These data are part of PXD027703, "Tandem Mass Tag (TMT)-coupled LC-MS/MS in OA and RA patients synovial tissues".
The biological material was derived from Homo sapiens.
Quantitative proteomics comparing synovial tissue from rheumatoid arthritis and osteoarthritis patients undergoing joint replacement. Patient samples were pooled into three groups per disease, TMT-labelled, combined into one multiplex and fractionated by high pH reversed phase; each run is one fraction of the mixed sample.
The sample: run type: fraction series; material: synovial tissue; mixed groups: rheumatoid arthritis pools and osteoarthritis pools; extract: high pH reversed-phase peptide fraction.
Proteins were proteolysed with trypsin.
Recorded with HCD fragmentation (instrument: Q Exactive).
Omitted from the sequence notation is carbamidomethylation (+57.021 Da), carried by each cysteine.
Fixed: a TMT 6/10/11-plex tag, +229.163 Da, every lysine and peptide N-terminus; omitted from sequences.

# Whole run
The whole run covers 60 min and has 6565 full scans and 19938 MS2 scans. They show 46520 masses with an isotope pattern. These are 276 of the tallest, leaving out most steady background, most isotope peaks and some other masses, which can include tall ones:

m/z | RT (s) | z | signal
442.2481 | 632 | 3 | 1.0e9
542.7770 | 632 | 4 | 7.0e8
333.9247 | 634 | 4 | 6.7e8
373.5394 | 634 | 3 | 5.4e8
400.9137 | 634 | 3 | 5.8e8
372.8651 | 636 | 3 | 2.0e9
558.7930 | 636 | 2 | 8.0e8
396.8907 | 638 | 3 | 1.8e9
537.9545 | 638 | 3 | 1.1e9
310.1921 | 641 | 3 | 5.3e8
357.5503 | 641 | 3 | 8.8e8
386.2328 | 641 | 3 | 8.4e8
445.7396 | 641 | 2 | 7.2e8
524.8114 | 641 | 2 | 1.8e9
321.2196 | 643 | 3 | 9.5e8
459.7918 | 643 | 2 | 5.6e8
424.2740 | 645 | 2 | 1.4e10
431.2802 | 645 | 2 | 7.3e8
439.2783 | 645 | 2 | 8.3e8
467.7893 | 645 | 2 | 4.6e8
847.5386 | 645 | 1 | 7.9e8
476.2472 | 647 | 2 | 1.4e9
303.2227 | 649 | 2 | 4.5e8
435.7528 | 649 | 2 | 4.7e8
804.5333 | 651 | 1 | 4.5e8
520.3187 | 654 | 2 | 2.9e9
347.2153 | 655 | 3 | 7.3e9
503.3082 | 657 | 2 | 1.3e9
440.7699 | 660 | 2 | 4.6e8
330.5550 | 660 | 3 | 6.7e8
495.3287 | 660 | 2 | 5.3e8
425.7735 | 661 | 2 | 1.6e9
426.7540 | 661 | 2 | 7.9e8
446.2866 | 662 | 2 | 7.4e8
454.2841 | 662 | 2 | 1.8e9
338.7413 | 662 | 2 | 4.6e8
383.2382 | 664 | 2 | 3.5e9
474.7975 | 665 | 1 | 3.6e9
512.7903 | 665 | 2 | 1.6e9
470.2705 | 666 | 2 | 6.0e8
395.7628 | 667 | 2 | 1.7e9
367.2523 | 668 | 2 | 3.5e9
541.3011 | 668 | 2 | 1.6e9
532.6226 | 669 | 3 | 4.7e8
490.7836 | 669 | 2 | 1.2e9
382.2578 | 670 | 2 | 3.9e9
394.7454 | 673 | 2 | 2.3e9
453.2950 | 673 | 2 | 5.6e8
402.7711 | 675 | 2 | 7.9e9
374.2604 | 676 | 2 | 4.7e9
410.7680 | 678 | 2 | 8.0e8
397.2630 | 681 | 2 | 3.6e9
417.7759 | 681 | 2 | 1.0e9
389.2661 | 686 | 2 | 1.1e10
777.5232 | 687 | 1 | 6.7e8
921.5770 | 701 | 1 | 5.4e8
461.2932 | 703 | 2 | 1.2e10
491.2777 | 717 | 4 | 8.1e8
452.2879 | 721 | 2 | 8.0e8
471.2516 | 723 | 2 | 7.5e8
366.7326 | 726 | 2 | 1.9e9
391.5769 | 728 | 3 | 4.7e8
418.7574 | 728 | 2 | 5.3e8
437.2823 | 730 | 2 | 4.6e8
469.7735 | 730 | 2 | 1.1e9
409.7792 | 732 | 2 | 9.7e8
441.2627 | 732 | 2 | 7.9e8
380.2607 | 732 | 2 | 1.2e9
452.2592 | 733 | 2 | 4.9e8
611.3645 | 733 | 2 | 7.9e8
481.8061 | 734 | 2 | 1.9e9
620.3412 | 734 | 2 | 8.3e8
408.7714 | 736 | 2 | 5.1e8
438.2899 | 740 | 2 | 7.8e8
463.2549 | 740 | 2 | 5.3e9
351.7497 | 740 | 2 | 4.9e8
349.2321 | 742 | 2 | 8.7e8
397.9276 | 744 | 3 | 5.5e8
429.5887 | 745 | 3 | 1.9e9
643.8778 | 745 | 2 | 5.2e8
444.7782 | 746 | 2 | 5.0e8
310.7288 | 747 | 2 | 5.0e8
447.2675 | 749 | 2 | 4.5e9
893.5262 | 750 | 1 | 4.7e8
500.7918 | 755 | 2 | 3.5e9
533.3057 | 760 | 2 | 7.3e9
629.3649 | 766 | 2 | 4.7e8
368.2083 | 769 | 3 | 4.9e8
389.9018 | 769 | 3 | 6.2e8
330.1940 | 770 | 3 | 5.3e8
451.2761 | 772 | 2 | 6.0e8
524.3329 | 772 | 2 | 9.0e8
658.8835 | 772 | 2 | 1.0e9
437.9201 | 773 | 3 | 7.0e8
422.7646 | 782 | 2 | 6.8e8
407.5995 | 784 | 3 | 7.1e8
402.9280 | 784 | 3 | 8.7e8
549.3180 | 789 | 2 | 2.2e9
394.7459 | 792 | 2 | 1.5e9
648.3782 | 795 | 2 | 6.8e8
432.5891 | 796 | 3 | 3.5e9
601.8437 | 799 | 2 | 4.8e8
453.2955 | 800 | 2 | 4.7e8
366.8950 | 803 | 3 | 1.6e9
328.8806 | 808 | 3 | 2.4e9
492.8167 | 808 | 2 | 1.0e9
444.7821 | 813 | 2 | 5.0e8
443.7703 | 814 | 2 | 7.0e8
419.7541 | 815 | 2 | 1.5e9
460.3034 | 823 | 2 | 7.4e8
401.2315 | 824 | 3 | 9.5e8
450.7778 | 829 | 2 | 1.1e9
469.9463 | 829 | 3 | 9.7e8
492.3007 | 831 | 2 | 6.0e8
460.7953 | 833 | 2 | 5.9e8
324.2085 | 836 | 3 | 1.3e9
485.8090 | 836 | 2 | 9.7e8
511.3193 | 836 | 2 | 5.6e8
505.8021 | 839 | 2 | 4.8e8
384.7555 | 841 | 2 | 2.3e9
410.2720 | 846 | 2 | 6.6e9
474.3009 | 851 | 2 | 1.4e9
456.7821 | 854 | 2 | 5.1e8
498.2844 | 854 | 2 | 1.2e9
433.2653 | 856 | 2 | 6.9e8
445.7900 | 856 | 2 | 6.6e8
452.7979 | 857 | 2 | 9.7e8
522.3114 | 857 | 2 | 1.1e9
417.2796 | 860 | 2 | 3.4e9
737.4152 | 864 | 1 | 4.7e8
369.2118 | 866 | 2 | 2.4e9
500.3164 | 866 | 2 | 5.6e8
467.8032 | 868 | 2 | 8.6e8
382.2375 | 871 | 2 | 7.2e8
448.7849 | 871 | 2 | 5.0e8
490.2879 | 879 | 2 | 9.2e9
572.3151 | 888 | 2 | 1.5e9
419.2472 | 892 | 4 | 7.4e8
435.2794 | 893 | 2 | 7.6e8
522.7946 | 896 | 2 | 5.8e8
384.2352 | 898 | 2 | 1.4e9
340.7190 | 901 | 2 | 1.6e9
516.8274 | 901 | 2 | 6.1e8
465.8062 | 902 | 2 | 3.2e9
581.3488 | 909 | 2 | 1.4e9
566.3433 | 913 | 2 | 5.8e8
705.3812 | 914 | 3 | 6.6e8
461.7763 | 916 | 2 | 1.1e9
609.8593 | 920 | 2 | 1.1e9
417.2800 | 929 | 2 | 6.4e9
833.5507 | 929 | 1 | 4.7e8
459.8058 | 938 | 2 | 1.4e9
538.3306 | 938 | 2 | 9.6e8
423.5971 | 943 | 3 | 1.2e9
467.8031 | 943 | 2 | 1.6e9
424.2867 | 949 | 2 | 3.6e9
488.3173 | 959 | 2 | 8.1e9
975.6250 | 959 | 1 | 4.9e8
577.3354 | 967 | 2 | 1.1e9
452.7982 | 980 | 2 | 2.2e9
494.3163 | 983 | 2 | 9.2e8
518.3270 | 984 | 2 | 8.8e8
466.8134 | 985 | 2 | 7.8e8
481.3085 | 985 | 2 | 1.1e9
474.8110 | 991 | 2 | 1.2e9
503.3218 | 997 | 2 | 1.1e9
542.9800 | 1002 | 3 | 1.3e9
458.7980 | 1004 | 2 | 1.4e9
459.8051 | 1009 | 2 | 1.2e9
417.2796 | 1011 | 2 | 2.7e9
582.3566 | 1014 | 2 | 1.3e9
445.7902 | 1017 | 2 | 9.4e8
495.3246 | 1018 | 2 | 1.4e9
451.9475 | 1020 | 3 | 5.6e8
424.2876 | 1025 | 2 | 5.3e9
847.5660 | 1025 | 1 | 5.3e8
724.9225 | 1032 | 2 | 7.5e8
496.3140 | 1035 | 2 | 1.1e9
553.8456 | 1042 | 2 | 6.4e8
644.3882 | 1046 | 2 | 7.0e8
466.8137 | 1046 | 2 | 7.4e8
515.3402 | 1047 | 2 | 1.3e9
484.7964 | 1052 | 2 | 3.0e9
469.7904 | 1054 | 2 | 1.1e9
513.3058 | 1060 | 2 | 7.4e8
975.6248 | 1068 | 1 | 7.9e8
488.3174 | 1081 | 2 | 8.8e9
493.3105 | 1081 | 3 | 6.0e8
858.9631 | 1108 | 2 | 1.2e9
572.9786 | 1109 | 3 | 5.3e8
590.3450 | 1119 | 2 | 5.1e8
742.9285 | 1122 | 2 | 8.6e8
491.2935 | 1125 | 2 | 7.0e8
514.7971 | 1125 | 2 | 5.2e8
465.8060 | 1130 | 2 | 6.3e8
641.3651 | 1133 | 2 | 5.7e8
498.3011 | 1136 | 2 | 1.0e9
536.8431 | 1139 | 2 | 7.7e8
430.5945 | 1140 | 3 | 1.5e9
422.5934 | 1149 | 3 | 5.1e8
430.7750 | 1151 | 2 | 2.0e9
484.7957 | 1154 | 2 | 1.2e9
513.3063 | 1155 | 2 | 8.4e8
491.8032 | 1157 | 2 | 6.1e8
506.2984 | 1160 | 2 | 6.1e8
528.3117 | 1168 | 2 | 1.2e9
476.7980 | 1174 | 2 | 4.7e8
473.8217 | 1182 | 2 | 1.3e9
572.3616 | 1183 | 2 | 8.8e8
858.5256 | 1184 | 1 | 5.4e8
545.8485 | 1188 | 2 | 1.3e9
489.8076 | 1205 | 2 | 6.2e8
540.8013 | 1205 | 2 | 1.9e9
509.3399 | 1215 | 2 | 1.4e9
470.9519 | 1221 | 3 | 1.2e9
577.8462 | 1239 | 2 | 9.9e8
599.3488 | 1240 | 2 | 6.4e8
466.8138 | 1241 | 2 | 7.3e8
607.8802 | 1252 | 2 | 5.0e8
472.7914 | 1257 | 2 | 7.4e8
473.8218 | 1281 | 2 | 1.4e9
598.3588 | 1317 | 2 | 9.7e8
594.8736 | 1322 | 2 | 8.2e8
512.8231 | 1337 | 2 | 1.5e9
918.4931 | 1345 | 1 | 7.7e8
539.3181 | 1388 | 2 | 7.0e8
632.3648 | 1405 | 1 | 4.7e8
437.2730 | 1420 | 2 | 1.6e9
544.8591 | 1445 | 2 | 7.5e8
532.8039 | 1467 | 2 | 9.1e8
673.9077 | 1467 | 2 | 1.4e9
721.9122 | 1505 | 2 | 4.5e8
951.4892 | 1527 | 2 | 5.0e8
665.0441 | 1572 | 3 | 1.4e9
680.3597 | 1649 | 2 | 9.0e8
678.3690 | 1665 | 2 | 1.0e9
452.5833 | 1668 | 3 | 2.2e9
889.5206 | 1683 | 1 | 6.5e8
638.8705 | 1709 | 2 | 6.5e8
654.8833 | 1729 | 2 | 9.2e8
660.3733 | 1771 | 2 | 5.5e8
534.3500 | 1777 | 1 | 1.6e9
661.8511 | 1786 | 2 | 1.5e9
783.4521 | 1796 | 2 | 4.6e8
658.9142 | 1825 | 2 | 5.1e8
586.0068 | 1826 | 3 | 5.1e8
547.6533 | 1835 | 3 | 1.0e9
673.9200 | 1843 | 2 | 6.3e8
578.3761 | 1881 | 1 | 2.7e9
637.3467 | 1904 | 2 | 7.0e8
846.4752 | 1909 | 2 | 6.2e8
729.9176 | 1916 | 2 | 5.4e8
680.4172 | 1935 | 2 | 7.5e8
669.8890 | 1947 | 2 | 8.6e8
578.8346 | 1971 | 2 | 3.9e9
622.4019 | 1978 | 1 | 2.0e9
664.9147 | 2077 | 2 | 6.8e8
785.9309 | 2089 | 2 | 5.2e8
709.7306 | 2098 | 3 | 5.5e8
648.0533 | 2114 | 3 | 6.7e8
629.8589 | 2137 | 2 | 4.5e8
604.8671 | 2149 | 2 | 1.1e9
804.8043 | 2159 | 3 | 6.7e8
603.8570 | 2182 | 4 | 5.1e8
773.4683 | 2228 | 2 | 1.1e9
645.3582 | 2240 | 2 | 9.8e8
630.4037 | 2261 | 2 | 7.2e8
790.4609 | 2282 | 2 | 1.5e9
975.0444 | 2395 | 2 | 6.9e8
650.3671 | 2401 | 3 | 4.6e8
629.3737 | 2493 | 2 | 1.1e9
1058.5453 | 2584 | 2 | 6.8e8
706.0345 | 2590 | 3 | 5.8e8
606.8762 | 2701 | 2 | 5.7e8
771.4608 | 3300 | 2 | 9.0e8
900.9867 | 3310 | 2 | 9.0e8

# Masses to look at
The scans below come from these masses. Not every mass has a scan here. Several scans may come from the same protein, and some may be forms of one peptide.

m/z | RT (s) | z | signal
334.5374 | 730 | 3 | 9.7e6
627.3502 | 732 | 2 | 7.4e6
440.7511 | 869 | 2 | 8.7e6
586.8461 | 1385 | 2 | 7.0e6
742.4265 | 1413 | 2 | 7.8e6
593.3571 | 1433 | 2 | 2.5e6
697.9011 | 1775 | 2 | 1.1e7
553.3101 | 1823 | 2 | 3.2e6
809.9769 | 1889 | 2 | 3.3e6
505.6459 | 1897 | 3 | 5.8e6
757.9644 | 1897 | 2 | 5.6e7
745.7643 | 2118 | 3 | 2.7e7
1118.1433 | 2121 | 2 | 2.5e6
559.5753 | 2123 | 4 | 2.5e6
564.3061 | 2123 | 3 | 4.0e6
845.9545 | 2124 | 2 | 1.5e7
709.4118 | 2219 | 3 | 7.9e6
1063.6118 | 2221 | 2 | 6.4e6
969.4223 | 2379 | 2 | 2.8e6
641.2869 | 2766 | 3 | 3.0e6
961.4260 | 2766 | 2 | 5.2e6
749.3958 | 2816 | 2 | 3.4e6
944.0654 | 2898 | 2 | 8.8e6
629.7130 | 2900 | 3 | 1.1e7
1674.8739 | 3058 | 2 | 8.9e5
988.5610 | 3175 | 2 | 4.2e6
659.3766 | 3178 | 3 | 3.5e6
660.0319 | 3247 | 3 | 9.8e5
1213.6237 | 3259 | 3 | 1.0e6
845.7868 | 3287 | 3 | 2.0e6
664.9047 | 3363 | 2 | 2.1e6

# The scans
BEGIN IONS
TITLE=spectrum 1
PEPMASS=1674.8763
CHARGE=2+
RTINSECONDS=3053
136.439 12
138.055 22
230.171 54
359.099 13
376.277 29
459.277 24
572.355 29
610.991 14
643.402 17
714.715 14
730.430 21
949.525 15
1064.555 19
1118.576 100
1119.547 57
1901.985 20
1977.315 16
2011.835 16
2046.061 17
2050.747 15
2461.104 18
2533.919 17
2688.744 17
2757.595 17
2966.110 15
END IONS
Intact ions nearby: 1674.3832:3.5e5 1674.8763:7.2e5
Assignments: intact tag at 230.171 | y1 at 376.277 | b2 at 459.277 | b3 at 572.355 | b4 at 643.402 | b5 at 730.430 | y6 at 949.525 | y7 at 1064.555 | b8 at 1118.576
Sequences that fit:
#1 TQLASWSDPTEETGPVAGILDTETLEK via the M+2 peak: 0.90

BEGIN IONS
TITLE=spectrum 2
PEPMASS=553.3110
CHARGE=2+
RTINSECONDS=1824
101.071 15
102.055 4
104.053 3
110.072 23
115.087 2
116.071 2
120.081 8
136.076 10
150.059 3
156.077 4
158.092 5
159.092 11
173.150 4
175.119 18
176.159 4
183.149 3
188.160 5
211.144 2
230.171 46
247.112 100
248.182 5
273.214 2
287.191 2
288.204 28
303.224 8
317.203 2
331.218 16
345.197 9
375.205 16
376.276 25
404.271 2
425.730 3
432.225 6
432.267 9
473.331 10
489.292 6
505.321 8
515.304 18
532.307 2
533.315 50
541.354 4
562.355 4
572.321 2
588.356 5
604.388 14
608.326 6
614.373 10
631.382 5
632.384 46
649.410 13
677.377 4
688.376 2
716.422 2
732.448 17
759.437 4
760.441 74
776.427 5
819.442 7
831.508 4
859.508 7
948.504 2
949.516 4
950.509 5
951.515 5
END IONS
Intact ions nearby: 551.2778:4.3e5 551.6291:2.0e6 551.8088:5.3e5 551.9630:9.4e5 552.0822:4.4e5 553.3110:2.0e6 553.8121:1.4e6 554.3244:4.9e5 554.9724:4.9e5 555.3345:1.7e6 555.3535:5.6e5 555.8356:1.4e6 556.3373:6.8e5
Assignments: imm. Q at 101.071 | imm. M at 104.053 | y1 at 150.059 | intact tag at 230.171 | y2 at 247.112 | a1 at 303.224 | b1 at 331.218 | a2 at 404.271 | b2 at 432.267 | a3 at 505.321 | b3-H2O at 515.304 | b3 at 533.315 | a4 at 604.388 | b4-H2O at 614.373 | b4 at 632.384 | a5 at 732.448 | b5 at 760.441 | b6 at 859.508
Sequences that fit:
#1 TTTVQVPM: 0.99

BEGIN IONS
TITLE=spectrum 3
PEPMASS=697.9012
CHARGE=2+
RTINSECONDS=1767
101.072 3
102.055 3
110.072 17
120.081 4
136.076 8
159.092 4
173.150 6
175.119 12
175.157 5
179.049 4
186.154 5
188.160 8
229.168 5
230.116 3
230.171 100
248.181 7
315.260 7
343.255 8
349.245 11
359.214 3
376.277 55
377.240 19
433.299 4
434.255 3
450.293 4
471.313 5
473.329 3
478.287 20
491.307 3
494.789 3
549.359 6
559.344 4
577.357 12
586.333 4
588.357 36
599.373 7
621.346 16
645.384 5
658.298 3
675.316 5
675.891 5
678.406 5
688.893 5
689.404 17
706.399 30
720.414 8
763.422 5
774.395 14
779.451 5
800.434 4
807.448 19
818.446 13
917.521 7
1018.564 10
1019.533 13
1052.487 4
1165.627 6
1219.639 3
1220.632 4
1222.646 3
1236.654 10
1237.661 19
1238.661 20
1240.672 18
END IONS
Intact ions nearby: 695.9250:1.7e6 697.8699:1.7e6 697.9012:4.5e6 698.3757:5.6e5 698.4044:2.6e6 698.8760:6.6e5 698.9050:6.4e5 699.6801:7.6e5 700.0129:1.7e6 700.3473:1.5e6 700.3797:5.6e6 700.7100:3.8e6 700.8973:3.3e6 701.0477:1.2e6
Assignments: imm. E at 102.055 | imm. F at 120.081 | intact tag at 230.171 | a1 at 349.245 | y1 at 376.277 | b1 at 377.240 | a2 at 450.293 | b2 at 478.287 | y2 at 491.307 | a3 at 549.359 | b3-H2O at 559.344 | b3 at 577.357 | y3 at 588.357 | a4 at 678.406 | precursor-H2O 2+ at 688.893 | y4 at 689.404 | b4 at 706.399 | a5 at 779.451 | y5-H2O at 800.434 | b5 at 807.448 | y5 at 818.446 | y6 at 917.521 | y7 at 1018.564 | b7 at 1019.533
Sequences that fit:
#1 FTVETPDK: 0.99
Probably co-isolated: LYDVPANSMR [z=2] - y1 at 175.119 | b3 at 621.346 | b4 at 720.414 | y7 at 774.395 | y9 at 1052.487

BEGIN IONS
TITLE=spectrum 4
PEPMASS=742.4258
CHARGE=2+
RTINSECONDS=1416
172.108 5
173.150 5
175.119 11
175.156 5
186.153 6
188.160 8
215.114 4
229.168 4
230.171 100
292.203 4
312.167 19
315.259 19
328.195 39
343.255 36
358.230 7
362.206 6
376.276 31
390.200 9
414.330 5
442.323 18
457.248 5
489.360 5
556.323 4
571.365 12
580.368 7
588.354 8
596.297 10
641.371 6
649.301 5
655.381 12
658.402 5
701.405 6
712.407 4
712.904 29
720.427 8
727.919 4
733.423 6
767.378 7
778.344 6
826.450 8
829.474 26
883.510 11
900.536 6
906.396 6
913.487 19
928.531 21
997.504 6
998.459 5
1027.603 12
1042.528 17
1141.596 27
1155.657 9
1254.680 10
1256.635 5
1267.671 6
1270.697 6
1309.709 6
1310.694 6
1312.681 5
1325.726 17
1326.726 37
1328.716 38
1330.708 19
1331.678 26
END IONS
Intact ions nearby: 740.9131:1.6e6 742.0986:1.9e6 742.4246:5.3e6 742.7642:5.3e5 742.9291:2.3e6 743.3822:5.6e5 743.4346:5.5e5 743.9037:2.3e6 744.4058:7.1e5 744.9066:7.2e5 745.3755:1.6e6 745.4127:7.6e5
Assignments: y1 at 175.119 | y2-NH3 at 215.114 | intact tag at 230.171 | y3-NH3 at 312.167 | a1 at 315.259 | y6 2+ at 328.195 | b1 at 343.255 | a2 at 414.330 | b2 at 442.323 | y4 at 457.248 | y5 at 556.323 | b3 at 571.365 | y6 at 655.381 | b4 at 658.402 | y7 at 712.407 | precursor-H2O 2+ at 733.423 | y9 at 826.450 | b7 at 829.474 | a8 at 900.536 | y10 at 913.487 | b8 at 928.531 | b9 at 1027.603 | y11 at 1042.528 | y12 at 1141.596 | b10 at 1155.657 | b12 at 1309.709
Sequences that fit:
#1 LVESGGGVVQPGR: 0.99

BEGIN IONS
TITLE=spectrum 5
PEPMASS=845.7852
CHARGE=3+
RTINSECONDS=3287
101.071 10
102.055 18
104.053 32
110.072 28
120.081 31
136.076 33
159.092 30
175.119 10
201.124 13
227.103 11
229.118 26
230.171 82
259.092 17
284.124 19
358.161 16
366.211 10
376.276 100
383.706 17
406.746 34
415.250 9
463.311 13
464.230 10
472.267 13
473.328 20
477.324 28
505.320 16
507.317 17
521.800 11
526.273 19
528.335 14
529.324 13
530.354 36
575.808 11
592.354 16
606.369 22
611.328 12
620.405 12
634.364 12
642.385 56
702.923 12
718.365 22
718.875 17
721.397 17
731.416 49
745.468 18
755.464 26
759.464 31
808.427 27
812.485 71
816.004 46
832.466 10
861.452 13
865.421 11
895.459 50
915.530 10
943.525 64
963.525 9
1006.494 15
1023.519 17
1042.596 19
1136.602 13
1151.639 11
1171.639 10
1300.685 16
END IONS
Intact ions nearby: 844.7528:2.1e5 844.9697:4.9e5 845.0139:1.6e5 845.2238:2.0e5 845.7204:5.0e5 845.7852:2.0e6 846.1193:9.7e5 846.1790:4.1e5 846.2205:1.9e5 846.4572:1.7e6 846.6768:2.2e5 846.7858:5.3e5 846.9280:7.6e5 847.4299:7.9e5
Assignments: imm. Q at 101.071 | imm. E at 102.055 | imm. M at 104.053 | int. VE-CO at 201.124 | int. VE at 229.118 | intact tag at 230.171 | int. EE at 259.092 | int. VEE at 358.161 | y1 at 376.276 | b2 at 415.250 | y2 at 477.324 | b3 at 528.335 | y3 at 606.369 | b4 at 642.385 | y4 at 721.397 | b5 at 755.464 | y5 at 808.427 | b6 at 812.485 | y6 at 895.459 | a7 at 915.530 | b7 at 943.525 | y7-NH3 at 1006.494 | y7 at 1023.519 | b8 at 1042.596 | y8 at 1136.602 | b9 at 1171.639 | b10 at 1300.685
Sequences that fit:
#1 NALNIGMVEEVLQSSDETK: 0.99

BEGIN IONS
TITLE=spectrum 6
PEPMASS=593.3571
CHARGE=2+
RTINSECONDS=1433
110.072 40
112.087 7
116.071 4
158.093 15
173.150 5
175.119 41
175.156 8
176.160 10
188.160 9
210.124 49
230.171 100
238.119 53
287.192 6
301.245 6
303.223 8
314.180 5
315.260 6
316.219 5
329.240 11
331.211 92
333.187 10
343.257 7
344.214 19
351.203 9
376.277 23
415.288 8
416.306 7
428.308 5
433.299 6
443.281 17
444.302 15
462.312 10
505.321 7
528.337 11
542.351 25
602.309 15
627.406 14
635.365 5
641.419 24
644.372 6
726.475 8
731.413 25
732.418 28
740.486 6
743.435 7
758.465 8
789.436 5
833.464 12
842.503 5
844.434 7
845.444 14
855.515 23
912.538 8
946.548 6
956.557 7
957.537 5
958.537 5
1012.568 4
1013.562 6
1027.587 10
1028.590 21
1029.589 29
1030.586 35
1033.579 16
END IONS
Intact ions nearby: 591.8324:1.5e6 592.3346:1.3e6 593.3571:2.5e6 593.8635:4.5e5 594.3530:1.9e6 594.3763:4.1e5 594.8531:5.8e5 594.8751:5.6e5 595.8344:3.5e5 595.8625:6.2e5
Assignments: imm. R-NH3 at 112.087 | y1-NH3 at 158.093 | y1 at 175.119 | intact tag at 230.171 | y3-NH3 at 314.180 | a1 at 316.219 | y3 at 331.211 | b1 at 344.214 | a2 at 415.288 | b2 at 443.281 | b3 at 542.351 | b4 at 641.419 | y6 at 644.372 | b5 at 740.486 | y7 at 743.435 | y8 at 842.503 | b6 at 855.515 | b7 at 912.538
Sequences that fit:
#1 NVVVVDGVR: 0.90

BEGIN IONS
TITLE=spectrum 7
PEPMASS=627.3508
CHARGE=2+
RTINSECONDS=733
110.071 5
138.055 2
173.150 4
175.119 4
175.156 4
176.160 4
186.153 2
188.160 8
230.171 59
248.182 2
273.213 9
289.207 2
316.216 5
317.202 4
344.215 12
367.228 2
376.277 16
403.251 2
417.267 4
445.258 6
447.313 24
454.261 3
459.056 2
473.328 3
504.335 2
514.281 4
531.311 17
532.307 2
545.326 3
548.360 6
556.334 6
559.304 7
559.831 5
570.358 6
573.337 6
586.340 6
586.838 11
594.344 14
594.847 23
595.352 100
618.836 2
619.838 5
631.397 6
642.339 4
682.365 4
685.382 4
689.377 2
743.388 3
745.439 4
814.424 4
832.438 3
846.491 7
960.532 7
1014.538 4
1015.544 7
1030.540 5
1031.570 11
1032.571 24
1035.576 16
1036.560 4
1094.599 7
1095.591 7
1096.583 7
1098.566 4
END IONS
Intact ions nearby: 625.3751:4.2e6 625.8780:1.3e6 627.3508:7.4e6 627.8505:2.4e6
Assignments: intact tag at 230.171 | a1 at 316.216 | b1 at 344.215 | y1 at 376.277 | a2 at 417.267 | b2 at 445.258 | y2 at 447.313 | a3 at 531.311 | y3 at 548.360 | b3 at 559.304 | precursor-CH4SO 2+ at 595.352 | precursor-NH3 2+ at 618.836 | y4-CH4SO at 631.397 | b4-CH4SO at 642.339 | b5-CH4SO at 743.388 | y5-CH4SO at 745.439 | b6-CH4SO at 814.424 | y6-CH4SO at 846.491
Sequences that fit:
#1 NTNM(+15.99)TAK: 0.98

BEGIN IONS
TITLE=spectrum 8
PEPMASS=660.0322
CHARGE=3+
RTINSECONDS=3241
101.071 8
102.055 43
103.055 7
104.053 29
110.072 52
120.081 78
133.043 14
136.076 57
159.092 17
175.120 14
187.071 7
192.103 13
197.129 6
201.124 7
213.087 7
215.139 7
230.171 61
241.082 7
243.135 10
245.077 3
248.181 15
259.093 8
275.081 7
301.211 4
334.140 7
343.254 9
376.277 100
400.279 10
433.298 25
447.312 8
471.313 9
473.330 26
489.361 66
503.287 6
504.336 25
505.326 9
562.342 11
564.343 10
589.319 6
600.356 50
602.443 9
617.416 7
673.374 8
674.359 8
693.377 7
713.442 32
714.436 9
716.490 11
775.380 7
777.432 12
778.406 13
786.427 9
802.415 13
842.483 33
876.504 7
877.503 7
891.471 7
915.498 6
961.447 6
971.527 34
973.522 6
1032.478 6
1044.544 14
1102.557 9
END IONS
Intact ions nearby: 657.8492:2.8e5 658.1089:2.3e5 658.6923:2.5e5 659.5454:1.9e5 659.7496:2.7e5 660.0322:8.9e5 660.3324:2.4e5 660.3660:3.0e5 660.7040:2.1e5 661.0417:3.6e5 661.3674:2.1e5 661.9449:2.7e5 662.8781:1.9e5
Assignments: imm. E at 102.055 | imm. M at 104.053 | imm. C(cam) at 133.043 | intact tag at 230.171 | b1 at 301.211 | y1 at 376.277 | b2 at 400.279 | b3 at 471.313 | y2 at 489.361 | b4 at 600.356 | y3 at 602.443 | b5 at 713.442 | y4 at 716.490 | b6 at 842.483 | b7 at 971.527 | b8 at 1102.557
Sequences that fit:
#1 AVAEIEEMCNILK: 0.99

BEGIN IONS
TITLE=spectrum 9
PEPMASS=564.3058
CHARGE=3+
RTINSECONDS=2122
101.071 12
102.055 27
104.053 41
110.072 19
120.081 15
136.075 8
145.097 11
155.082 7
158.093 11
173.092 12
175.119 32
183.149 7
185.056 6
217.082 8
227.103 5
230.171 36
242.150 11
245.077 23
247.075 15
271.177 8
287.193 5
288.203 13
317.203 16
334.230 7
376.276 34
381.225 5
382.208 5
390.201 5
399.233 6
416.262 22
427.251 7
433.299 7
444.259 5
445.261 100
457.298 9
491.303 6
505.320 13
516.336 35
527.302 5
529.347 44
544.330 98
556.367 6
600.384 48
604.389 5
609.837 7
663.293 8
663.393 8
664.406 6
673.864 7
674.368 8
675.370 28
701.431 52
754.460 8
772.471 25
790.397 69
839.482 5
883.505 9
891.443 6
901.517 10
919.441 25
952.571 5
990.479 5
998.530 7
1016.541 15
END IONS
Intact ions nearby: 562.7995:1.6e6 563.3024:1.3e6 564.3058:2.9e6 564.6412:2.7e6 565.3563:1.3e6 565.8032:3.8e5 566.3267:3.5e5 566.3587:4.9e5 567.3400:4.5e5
Assignments: imm. Q at 101.071 | imm. E at 102.055 | imm. M at 104.053 | int. AT-CO at 145.097 | int. AT-H2O at 155.082 | y1-NH3 at 158.093 | int. AT at 173.092 | y1 at 175.119 | int. DE-CO at 217.082 | intact tag at 230.171 | int. LQ at 242.150 | int. DE at 245.077 | int. MD at 247.075 | y2-NH3 at 271.177 | y2 at 288.203 | b1 at 317.203 | y3-NH3 at 399.233 | y3 at 416.262 | b2-H2O at 427.251 | b2 at 445.261 | a3 at 516.336 | b3-NH3 at 527.302 | y4 at 529.347 | b3 at 544.330 | y5 at 600.384 | b4 at 675.370 | y6 at 701.431 | y7-H2O at 754.460 | y7 at 772.471 | b5 at 790.397 | y8-H2O at 883.505 | a6 at 891.443 | y8 at 901.517 | b6 at 919.441 | b7 at 990.479 | y9-H2O at 998.530 | y9 at 1016.541
Sequences that fit:
#1 SQVMDEATALQLR: 0.99

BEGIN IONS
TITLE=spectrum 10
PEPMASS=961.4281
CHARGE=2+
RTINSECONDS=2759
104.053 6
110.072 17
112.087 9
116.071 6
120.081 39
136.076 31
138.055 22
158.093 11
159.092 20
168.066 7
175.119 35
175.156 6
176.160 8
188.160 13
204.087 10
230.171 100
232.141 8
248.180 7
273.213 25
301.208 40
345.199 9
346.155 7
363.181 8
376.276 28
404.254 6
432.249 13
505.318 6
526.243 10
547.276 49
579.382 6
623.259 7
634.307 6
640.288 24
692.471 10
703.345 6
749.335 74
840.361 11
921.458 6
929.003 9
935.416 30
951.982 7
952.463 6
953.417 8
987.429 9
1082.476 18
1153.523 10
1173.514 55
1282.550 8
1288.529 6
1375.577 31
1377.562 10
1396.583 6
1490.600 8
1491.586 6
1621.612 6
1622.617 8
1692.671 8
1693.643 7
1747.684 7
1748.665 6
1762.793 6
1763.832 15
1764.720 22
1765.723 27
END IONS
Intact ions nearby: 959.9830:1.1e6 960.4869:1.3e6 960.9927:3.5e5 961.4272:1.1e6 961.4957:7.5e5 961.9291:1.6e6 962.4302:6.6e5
Assignments: imm. M at 104.053 | imm. R-NH3 at 112.087 | imm. F at 120.081 | imm. Y at 136.076 | y1-NH3 at 158.093 | imm. W at 159.092 | y1 at 175.119 | intact tag at 230.171 | y2 at 232.141 | a1 at 273.213 | b1 at 301.208 | y3-NH3 at 346.155 | y3 at 363.181 | a2 at 404.254 | b2 at 432.249 | y4 at 526.243 | b3 at 547.276 | y5-NH3 at 623.259 | b4 at 634.307 | y5 at 640.288 | b5 at 749.335 | y7 at 840.361 | b6 at 935.416 | y8 at 987.429 | b7 at 1082.476 | b8 at 1153.523 | y9 at 1173.514 | b9 at 1282.550 | y10 at 1288.529 | y11 at 1375.577 | b10 at 1396.583 | y12 at 1490.600
Sequences that fit:
#1 AMDSDWFAENYMGR: 0.99

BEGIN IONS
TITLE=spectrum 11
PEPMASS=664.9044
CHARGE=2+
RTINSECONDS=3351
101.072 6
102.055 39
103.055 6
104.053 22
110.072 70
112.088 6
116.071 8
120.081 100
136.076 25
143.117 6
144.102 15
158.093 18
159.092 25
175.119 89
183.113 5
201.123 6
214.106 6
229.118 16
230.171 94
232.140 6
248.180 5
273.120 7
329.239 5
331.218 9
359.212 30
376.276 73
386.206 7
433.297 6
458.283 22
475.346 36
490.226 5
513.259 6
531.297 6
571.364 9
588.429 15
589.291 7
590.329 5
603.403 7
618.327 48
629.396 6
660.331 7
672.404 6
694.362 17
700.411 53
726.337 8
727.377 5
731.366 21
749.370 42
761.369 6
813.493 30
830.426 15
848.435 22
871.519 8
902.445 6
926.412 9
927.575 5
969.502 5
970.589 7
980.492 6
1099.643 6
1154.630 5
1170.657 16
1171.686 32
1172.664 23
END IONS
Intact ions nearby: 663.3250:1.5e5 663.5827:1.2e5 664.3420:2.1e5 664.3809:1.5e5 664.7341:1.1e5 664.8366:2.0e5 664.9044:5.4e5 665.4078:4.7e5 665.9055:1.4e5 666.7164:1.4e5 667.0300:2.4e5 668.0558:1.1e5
Assignments: imm. E at 102.055 | imm. R-NH3 at 112.088 | y1-NH3 at 158.093 | y1 at 175.119 | intact tag at 230.171 | y2-NH3 at 273.120 | a1 at 331.218 | b1 at 359.212 | y3-NH3 at 386.206 | b2 at 458.283 | b3 at 571.364 | y5 at 629.396 | b4 at 700.411 | b5 at 813.493 | y7 at 871.519 | y8 at 970.589
Sequences that fit:
#1 EVLELLLDR: 0.98

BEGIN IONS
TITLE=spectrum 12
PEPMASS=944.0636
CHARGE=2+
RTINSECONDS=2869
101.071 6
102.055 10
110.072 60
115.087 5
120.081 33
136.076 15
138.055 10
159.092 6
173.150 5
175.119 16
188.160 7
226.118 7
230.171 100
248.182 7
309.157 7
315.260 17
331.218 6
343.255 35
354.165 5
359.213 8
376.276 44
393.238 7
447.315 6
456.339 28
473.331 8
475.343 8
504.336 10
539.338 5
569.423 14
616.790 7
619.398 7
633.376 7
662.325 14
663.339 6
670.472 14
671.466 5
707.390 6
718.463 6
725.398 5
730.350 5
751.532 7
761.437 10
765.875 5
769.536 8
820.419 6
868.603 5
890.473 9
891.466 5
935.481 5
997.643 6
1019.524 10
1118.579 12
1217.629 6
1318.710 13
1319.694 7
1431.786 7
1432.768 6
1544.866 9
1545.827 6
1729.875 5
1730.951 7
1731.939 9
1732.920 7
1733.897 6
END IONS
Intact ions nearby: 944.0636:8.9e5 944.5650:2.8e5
Assignments: imm. Q at 101.071 | imm. E at 102.055 | intact tag at 230.171 | a1 at 315.260 | b1 at 343.255 | y1 at 376.276 | b2 at 456.339 | y2 at 504.336 | b3 at 569.423 | y3 at 633.376 | b4 at 670.472 | y10-H2O 2+ at 707.390 | b5-H2O at 751.532 | y4 at 761.437 | b5 at 769.536 | b6 at 868.603 | y5 at 890.473 | b7 at 997.643 | y6 at 1019.524 | y7 at 1118.579 | y9 at 1318.710 | y10 at 1431.786 | y11 at 1544.866
Sequences that fit:
#1 IIITVVEEQEQK: 0.99

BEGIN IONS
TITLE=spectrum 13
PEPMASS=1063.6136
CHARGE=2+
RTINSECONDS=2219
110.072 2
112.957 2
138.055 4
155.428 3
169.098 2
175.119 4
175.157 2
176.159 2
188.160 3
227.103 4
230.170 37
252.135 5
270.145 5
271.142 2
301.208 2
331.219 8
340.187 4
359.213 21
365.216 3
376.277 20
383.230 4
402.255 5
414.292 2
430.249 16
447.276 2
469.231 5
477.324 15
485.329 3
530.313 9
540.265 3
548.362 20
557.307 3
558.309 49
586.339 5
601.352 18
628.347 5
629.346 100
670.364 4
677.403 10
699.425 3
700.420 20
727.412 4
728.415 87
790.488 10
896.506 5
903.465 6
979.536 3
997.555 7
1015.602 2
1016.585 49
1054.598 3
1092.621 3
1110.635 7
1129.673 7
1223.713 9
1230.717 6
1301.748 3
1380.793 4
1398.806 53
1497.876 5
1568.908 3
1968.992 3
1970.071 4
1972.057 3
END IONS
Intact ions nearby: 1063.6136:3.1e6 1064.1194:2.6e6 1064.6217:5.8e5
Assignments: int. PA at 169.098 | int. PE at 227.103 | intact tag at 230.170 | int. PAT-H2O at 252.135 | int. PAT at 270.145 | int. AQA at 271.142 | a1 at 331.219 | int. LPE at 340.187 | b1 at 359.213 | y1 at 376.277 | int. PATL at 383.230 | a2 at 402.255 | b2 at 430.249 | int. PELE at 469.231 | y2 at 477.324 | a3 at 530.313 | int. PELEA at 540.265 | y3 at 548.362 | b3 at 558.309 | a4 at 601.352 | b4 at 629.346 | y4 at 677.403 | a5 at 700.420 | b5 at 728.415 | y5 at 790.488 | b7 at 896.506 | b8-H2O at 979.536 | b8 at 997.555 | y7 at 1016.585 | precursor-H2O 2+ at 1054.598 | b9-H2O at 1092.621 | b9 at 1110.635 | y8 at 1129.673 | y9 at 1230.717 | y10 at 1301.748 | y11-H2O at 1380.793 | y11 at 1398.806 | y12 at 1497.876 | y13 at 1568.908
Sequences that fit:
#1 EAQAVPATLPELEATK: 0.99

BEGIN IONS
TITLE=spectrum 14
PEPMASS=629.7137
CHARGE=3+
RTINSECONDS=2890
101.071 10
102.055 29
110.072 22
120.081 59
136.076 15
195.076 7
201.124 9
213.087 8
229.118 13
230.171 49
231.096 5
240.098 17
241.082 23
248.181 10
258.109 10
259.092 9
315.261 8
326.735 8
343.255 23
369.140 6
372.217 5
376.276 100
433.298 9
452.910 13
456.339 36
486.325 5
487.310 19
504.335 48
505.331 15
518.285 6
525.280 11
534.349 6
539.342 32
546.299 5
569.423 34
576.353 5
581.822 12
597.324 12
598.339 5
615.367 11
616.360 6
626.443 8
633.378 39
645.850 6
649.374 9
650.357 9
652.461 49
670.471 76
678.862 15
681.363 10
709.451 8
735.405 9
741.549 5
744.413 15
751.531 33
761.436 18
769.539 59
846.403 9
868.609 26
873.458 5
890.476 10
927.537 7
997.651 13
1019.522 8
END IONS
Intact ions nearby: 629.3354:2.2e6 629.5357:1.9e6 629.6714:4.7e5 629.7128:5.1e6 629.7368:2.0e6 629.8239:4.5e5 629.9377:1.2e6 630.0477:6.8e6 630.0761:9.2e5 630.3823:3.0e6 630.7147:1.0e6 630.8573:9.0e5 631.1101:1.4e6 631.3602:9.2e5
The same neutral mass as scan 12, in a different charge state and at about the same time. Shared peaks include that scan's b6, b7, y1, y2, y3, y4, y5 and y6.
Assignments: imm. Q at 101.071 | imm. E at 102.055 | int. TV at 201.124 | int. VE at 229.118 | intact tag at 230.171 | int. EE-CO at 231.096 | int. EQ-H2O at 240.098 | int. EE-H2O at 241.082 | int. EQ at 258.109 | int. EE at 259.092 | a1 at 315.261 | b1 at 343.255 | y4-H2O 2+ at 372.217 | y1 at 376.276 | b2 at 456.339 | y2-H2O at 486.325 | y2-NH3 at 487.310 | y2 at 504.335 | b3 at 569.423 | y3-H2O at 615.367 | y3 at 633.378 | b4-H2O at 652.461 | b4 at 670.471 | a5 at 741.549 | y4-NH3 at 744.413 | b5-H2O at 751.531 | y4 at 761.436 | b5 at 769.539 | b6 at 868.609 | y5-NH3 at 873.458 | y5 at 890.476 | b7 at 997.651 | y6 at 1019.522
Sequences that fit:
#1 IIITVVEEQEQK: 0.99

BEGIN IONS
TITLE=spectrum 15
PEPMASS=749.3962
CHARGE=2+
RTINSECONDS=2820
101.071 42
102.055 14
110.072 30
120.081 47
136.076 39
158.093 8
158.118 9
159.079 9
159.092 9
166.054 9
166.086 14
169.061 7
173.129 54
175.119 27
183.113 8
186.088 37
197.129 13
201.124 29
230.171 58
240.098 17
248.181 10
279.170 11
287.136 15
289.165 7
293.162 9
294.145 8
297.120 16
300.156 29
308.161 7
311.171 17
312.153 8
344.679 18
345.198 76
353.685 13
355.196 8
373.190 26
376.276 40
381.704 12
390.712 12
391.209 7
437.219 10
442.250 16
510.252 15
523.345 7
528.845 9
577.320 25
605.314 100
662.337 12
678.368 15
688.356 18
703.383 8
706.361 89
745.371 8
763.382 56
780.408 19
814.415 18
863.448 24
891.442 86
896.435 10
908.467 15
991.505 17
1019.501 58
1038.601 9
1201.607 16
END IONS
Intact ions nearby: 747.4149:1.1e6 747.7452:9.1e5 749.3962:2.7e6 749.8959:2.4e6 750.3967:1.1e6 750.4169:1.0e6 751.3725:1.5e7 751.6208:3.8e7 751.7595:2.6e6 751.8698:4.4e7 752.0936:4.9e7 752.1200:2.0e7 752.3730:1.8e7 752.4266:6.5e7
Assignments: imm. Q at 101.071 | imm. F at 120.081 | imm. Y at 136.076 | int. GQ-CO at 158.093 | y1 at 166.086 | int. IS-CO at 173.129 | int. IS-H2O at 183.113 | int. GQ at 186.088 | int. IS at 201.124 | intact tag at 230.171 | y2 at 279.170 | int. TGQ at 287.136 | b1 at 345.198 | b2 at 442.250 | a3 at 577.320 | b3 at 605.314 | a4 at 678.368 | b4-H2O at 688.356 | b4 at 706.361 | b5-H2O at 745.371 | b5 at 763.382 | a6 at 863.448 | b6 at 891.442 | a7 at 991.505 | b7 at 1019.501 | b9-H2O at 1201.607
Sequences that fit:
#1 DPYTGQQISLF: 0.99

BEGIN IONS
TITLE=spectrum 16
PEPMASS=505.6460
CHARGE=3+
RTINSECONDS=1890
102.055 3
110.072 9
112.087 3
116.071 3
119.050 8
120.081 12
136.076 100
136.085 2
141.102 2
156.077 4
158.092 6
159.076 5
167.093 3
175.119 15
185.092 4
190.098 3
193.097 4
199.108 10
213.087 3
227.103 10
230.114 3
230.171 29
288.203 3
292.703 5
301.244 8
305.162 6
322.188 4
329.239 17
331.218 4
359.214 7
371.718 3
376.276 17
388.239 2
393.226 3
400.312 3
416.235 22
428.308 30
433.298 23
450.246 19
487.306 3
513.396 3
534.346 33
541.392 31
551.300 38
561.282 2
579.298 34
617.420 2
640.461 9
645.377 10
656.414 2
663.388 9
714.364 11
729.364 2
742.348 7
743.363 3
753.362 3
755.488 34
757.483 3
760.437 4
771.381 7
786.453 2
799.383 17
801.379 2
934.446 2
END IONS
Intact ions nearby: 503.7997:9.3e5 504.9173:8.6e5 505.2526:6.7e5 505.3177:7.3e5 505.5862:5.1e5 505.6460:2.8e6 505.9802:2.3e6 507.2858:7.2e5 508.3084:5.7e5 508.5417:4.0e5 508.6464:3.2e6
Assignments: imm. E at 102.055 | intact tag at 230.171 | a1 at 301.244 | b1 at 329.239 | y5-H2O 2+ at 371.718 | y1 at 376.276 | a2 at 400.312 | b2 at 428.308 | y2 at 433.298 | a3 at 513.396 | y3 at 534.346 | b3 at 541.392 | b4 at 640.461 | y4-H2O at 645.377 | y4 at 663.388 | b5 at 755.488 | y5 at 760.437
Sequences that fit:
#1 VVIVDPETGK: 0.99

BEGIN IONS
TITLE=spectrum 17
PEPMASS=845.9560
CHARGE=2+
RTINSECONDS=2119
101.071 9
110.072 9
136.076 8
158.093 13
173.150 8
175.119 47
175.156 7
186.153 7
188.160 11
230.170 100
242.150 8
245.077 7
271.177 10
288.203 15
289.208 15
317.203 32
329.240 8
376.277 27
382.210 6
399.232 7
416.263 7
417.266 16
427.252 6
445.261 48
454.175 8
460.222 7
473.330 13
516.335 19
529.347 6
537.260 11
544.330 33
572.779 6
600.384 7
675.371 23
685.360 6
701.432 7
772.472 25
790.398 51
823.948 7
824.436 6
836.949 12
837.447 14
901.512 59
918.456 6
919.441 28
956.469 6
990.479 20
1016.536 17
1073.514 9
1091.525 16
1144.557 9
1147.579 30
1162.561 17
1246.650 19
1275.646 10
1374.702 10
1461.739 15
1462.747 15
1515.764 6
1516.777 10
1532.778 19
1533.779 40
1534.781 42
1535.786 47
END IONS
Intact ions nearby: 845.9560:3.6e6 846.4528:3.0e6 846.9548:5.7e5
The same neutral mass as scan 9, at another charge and at about the same time. The peaks in common include scan 9's y2, y3, y4, y5, y6, y7, y8 and y9.
Assignments: imm. Q at 101.071 | y1-NH3 at 158.093 | y1 at 175.119 | intact tag at 230.170 | int. LQ at 242.150 | int. DE at 245.077 | y2-NH3 at 271.177 | y2 at 288.203 | a1 at 289.208 | b1 at 317.203 | y3-NH3 at 399.232 | y3 at 416.263 | a2 at 417.266 | b2-H2O at 427.252 | b2 at 445.261 | a3 at 516.335 | y4 at 529.347 | b3 at 544.330 | y5 at 600.384 | b4 at 675.371 | y6 at 701.432 | y7 at 772.472 | b5 at 790.398 | precursor-H2O 2+ at 836.949 | precursor-NH3 2+ at 837.447 | y8 at 901.512 | b6 at 919.441 | b7 at 990.479 | y9 at 1016.536 | b8-H2O at 1073.514 | b8 at 1091.525 | b9-H2O at 1144.557 | y10 at 1147.579 | b9 at 1162.561 | y11 at 1246.650 | b10 at 1275.646 | y12 at 1374.702 | b12 at 1516.777
Sequences that fit:
#1 SQVMDEATALQLR: 0.99

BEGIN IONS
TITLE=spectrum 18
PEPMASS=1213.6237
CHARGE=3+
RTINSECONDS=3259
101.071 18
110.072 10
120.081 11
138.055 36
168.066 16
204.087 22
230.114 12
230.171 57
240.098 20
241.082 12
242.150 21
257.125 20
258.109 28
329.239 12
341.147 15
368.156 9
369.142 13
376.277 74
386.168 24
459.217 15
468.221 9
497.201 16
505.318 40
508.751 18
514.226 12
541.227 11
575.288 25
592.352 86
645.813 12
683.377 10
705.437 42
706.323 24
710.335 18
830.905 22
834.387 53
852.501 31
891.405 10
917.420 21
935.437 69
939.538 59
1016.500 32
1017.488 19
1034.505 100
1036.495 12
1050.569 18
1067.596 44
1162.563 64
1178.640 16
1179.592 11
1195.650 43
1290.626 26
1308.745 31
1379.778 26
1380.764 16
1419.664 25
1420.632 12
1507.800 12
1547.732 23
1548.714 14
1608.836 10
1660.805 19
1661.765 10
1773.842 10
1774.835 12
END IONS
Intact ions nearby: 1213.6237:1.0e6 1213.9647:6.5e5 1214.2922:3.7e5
Assignments: imm. Q at 101.071 | imm. F at 120.081 | int. QT at 230.114 | intact tag at 230.171 | int. QE-H2O at 240.098 | int. QL at 242.150 | int. QQ at 257.125 | int. QE at 258.109 | int. QQE-H2O at 368.156 | y1 at 376.277 | int. QQE at 386.168 | y2 at 505.318 | int. QQEQ at 514.226 | b3 at 575.288 | y3 at 592.352 | y4 at 705.437 | b4 at 706.323 | b5 at 834.387 | y5 at 852.501 | b6-H2O at 917.420 | b6 at 935.437 | y6 at 939.538 | b7-H2O at 1016.500 | b7-NH3 at 1017.488 | b7 at 1034.505 | y7-NH3 at 1050.569 | y7 at 1067.596 | b8 at 1162.563 | y8-NH3 at 1178.640 | y8 at 1195.650 | b9 at 1290.626 | y9 at 1308.745 | y10 at 1379.778 | b10 at 1419.664 | b11 at 1547.732 | b12 at 1660.805
Sequences that fit:
#1 SEEMQTVQQEQLLQETQALQQSFLSEK: 0.99

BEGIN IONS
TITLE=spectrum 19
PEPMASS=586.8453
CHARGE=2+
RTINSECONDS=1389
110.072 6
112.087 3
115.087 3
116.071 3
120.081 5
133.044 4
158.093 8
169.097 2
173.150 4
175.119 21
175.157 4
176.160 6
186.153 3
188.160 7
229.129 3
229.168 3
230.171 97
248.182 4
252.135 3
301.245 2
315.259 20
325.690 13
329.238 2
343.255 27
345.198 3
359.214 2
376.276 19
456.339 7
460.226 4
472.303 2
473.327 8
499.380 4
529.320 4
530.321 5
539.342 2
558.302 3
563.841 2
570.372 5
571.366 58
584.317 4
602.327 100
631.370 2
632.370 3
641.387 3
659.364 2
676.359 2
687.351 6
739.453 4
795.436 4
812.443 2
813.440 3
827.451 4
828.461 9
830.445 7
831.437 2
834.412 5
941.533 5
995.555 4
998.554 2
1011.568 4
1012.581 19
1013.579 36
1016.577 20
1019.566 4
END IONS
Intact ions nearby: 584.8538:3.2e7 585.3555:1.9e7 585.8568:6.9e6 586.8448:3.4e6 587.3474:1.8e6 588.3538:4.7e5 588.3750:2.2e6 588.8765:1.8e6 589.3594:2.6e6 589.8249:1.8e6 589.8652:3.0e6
Assignments: imm. R-NH3 at 112.087 | y1-NH3 at 158.093 | int. PA at 169.097 | y1 at 175.119 | y2-NH3 at 229.129 | intact tag at 230.171 | a1 at 315.259 | b1 at 343.255 | b2 at 456.339 | b3 at 571.366 | y6-H2O at 584.317 | y6 at 602.327 | b5 at 739.453 | y8 at 830.445
Sequences that fit:
#1 IIDPATSAR: 0.95

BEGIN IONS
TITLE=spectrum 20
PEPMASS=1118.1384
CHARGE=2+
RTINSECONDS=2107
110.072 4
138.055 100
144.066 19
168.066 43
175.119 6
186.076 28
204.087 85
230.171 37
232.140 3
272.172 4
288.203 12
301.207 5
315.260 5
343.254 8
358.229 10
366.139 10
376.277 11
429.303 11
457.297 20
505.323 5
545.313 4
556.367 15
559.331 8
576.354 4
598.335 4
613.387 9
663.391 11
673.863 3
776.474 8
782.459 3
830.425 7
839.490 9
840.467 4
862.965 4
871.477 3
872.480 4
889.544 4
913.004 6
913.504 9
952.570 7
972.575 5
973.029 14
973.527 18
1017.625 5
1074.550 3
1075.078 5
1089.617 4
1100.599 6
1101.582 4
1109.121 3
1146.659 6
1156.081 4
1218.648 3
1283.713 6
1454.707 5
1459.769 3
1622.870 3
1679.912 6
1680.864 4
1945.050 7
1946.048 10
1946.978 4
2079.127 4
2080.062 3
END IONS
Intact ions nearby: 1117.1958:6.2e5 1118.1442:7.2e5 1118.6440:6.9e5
Assignments: imm. H at 110.072 | intact tag at 230.171 | b1 at 301.207 | b2 at 358.229 | y1 at 376.277 | a3 at 429.303 | b3 at 457.297 | y2 at 505.323 | b9 2+ at 545.313 | b4 at 556.367 | y3-NH3 at 559.331 | y3 at 576.354 | b5 at 613.387 | y4 at 663.391 | b11 2+ at 673.863 | y5 at 776.474 | b7 at 839.490 | y13 2+ at 840.467 | y6 at 889.544 | b8 at 952.570 | y7 at 1017.625 | b9 at 1089.617 | precursor-H2O 2+ at 1109.121 | y8 at 1146.659 | b10 at 1218.648 | y9 at 1283.713 | y12 at 1622.870 | y13 at 1679.912
Sequences that fit:
#1 AGVVGPELHEQLLSAEK: 0.99

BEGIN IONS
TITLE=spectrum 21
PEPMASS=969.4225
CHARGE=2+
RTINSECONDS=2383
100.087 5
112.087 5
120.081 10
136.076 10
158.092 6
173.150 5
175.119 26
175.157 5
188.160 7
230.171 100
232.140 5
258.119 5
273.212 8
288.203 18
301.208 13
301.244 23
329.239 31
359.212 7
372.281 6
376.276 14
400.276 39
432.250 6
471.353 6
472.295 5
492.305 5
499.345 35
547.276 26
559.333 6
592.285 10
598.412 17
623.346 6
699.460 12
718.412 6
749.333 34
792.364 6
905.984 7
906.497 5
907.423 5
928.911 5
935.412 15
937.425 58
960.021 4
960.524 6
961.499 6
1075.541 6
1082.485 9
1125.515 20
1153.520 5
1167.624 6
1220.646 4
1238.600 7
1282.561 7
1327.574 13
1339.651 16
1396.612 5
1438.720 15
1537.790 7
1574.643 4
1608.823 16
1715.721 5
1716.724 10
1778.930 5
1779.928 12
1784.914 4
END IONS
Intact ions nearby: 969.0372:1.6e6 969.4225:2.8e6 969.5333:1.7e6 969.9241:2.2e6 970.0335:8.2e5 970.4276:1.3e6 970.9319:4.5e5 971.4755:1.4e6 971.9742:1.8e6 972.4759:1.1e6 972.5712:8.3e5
Relative to scan 10, this peptide measures about 15.99 Da heavier. Recurring here: scan 10's b5, b6, b7, b8, b9, b10, y1 and y2.
Assignments: imm. R-NH3 at 112.087 | imm. F at 120.081 | imm. Y at 136.076 | y1-NH3 at 158.092 | y1 at 175.119 | intact tag at 230.171 | y2 at 232.140 | a1 at 273.212 | b1 at 301.208 | b2 at 432.250 | b3 at 547.276 | y5-CH4SO at 592.285 | b5 at 749.333 | y7-CH4SO at 792.364 | a6 at 907.423 | b6 at 935.412 | precursor-CH4SO 2+ at 937.425 | b7 at 1082.485 | y9-CH4SO at 1125.515 | b8 at 1153.520 | b9 at 1282.561 | y11-CH4SO at 1327.574 | b10 at 1396.612
Sequences that fit:
#1 AMDSDWFAENYM(+15.99)GR: 0.99
Probably co-isolated: VAVVTYNNEVTTEIR [z=2] - y2 at 288.203 | b2 at 400.276 | b3 at 499.345 | b4 at 598.412 | b5 at 699.460 | y6 at 718.412 | y8 at 961.499 | y9 at 1075.541 | y10 at 1238.600 | y11 at 1339.651 | y12 at 1438.720 | y13 at 1537.790 | y14 at 1608.823

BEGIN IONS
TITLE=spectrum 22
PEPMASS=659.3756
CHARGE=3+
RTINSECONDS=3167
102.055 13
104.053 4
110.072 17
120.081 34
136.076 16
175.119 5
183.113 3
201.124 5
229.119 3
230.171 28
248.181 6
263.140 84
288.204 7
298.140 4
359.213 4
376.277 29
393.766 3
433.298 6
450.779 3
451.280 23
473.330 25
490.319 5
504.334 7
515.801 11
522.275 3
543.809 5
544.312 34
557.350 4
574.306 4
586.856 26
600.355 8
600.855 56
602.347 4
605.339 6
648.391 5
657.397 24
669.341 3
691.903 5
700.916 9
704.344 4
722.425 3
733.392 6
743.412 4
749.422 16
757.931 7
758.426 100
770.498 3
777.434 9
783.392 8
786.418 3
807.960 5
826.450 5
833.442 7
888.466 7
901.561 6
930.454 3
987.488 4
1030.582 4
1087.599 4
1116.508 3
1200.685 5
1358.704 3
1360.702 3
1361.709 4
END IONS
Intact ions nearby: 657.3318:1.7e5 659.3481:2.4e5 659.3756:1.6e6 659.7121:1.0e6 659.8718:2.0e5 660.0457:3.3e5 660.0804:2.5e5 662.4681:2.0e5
Assignments: imm. E at 102.055 | imm. F at 120.081 | int. LS-H2O at 183.113 | int. LS at 201.124 | intact tag at 230.171 | y2 at 263.140 | b3 2+ at 393.766 | b4 2+ at 451.280 | b5 2+ at 515.801 | b6 2+ at 544.312 | b7 2+ at 600.855 | b8-H2O 2+ at 648.391 | b8 2+ at 657.397 | b9-H2O 2+ at 691.903 | b9 2+ at 700.916 | b10-H2O 2+ at 749.422 | b10 2+ at 758.426 | b11 2+ at 807.960
Sequences that fit:
#1 KAQDEGLLSDVVPF: 0.99

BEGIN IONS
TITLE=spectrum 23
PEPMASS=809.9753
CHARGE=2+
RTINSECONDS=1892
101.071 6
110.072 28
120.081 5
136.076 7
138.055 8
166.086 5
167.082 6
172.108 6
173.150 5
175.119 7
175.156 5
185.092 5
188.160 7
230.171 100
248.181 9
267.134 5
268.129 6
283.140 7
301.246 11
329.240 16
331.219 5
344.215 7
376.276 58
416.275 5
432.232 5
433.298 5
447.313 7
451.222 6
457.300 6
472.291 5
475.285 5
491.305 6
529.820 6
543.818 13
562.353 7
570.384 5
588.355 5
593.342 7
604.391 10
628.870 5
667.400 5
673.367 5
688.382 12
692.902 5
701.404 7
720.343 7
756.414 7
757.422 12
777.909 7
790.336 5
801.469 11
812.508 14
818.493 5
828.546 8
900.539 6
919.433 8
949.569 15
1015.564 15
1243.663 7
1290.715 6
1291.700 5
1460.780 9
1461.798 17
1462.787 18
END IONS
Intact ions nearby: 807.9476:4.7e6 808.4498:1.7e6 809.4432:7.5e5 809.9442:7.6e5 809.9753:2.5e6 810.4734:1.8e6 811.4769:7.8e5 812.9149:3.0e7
Assignments: imm. Q at 101.071 | intact tag at 230.171 | a1 at 301.246 | b1 at 329.240 | y1 at 376.276 | b2 at 416.275 | y2 at 491.305 | y9-H2O 2+ at 593.342 | y3 at 604.391 | b5 at 688.382 | y4-H2O at 701.404 | b6 at 801.469 | y5 at 818.493 | b7 at 900.539 | b8 at 1015.564 | b10 at 1243.663 | y10 at 1290.715
Sequences that fit:
#1 VSGSQIVDIDK: 0.99

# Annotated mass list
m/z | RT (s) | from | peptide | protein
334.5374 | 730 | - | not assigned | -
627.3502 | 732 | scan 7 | NTNM(+15.99)TAK | PLEC
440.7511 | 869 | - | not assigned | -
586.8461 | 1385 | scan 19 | IIDPATSAR | PLEC
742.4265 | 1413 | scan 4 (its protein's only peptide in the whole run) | LVESGGGVVQPGR | IGHV3-30-5 (or a close relative) (rests on one peptide)
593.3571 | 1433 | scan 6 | NVVVVDGVR | HADHB
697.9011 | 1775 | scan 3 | FTVETPDK | SERPINA7
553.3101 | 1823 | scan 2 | TTTVQVPM | SERPINA7
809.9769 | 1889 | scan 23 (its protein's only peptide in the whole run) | VSGSQIVDIDK | GABARAPL2 (rests on one peptide)
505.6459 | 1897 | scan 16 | VVIVDPETGK | PLEC
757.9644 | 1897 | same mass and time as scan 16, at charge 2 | VVIVDPETGK | PLEC
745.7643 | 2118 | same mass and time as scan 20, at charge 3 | AGVVGPELHEQLLSAEK | PLEC
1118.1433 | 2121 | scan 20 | AGVVGPELHEQLLSAEK | PLEC
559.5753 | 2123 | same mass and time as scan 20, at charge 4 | AGVVGPELHEQLLSAEK | PLEC
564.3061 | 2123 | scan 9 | SQVMDEATALQLR | PLEC
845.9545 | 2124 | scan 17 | SQVMDEATALQLR | PLEC
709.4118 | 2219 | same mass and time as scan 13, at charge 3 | EAQAVPATLPELEATK | PLEC
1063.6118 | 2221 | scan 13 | EAQAVPATLPELEATK | PLEC
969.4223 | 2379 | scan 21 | AMDSDWFAENYM(+15.99)GR | HADHB
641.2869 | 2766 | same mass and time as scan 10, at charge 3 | AMDSDWFAENYMGR | HADHB
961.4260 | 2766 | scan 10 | AMDSDWFAENYMGR | HADHB
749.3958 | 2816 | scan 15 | DPYTGQQISLF | PLEC (or a close relative)
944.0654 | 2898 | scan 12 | IIITVVEEQEQK | PLEC
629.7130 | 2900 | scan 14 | IIITVVEEQEQK | PLEC
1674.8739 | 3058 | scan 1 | TQLASWSDPTEETGPVAGILDTETLEK via the M+2 peak | PLEC
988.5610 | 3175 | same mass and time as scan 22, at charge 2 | KAQDEGLLSDVVPF | HADHB
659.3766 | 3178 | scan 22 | KAQDEGLLSDVVPF | HADHB
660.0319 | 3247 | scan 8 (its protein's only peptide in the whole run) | AVAEIEEMCNILK | GATM (rests on one peptide)
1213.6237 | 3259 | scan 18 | SEEMQTVQQEQLLQETQALQQSFLSEK | PLEC
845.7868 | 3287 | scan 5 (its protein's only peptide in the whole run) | NALNIGMVEEVLQSSDETK | ECHDC1 (rests on one peptide)
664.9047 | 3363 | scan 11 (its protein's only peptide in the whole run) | EVLELLLDR | RGL1 (rests on one peptide)

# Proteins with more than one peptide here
- Scans 1, 7, 9, 12, 13, 14, 15, 16, 17, 18, 19 and 20: 10 peptides of Plectin (PLEC, Q15149). These scans cover residues 785-791, 1251-1266, 2610-2636, 2916-2926, 3095-3106, 3204-3212, 3552-3568, 4037-4049, 4278-4287 and 4402-4428 of its 4684 residues. 1 of the peptides could also come from a close relative.
- Scans 2 and 3: 2 peptides of Thyroxine-binding globulin (SERPINA7, P05543). These scans cover residues 57-64 and 230-237 of its 415 residues.
- Scans 6, 10, 21 and 22: 3 peptides of Trifunctional enzyme subunit beta, mitochondrial (HADHB, P55084). These scans cover residues 53-61, 254-267 and 392-405 of its 474 residues.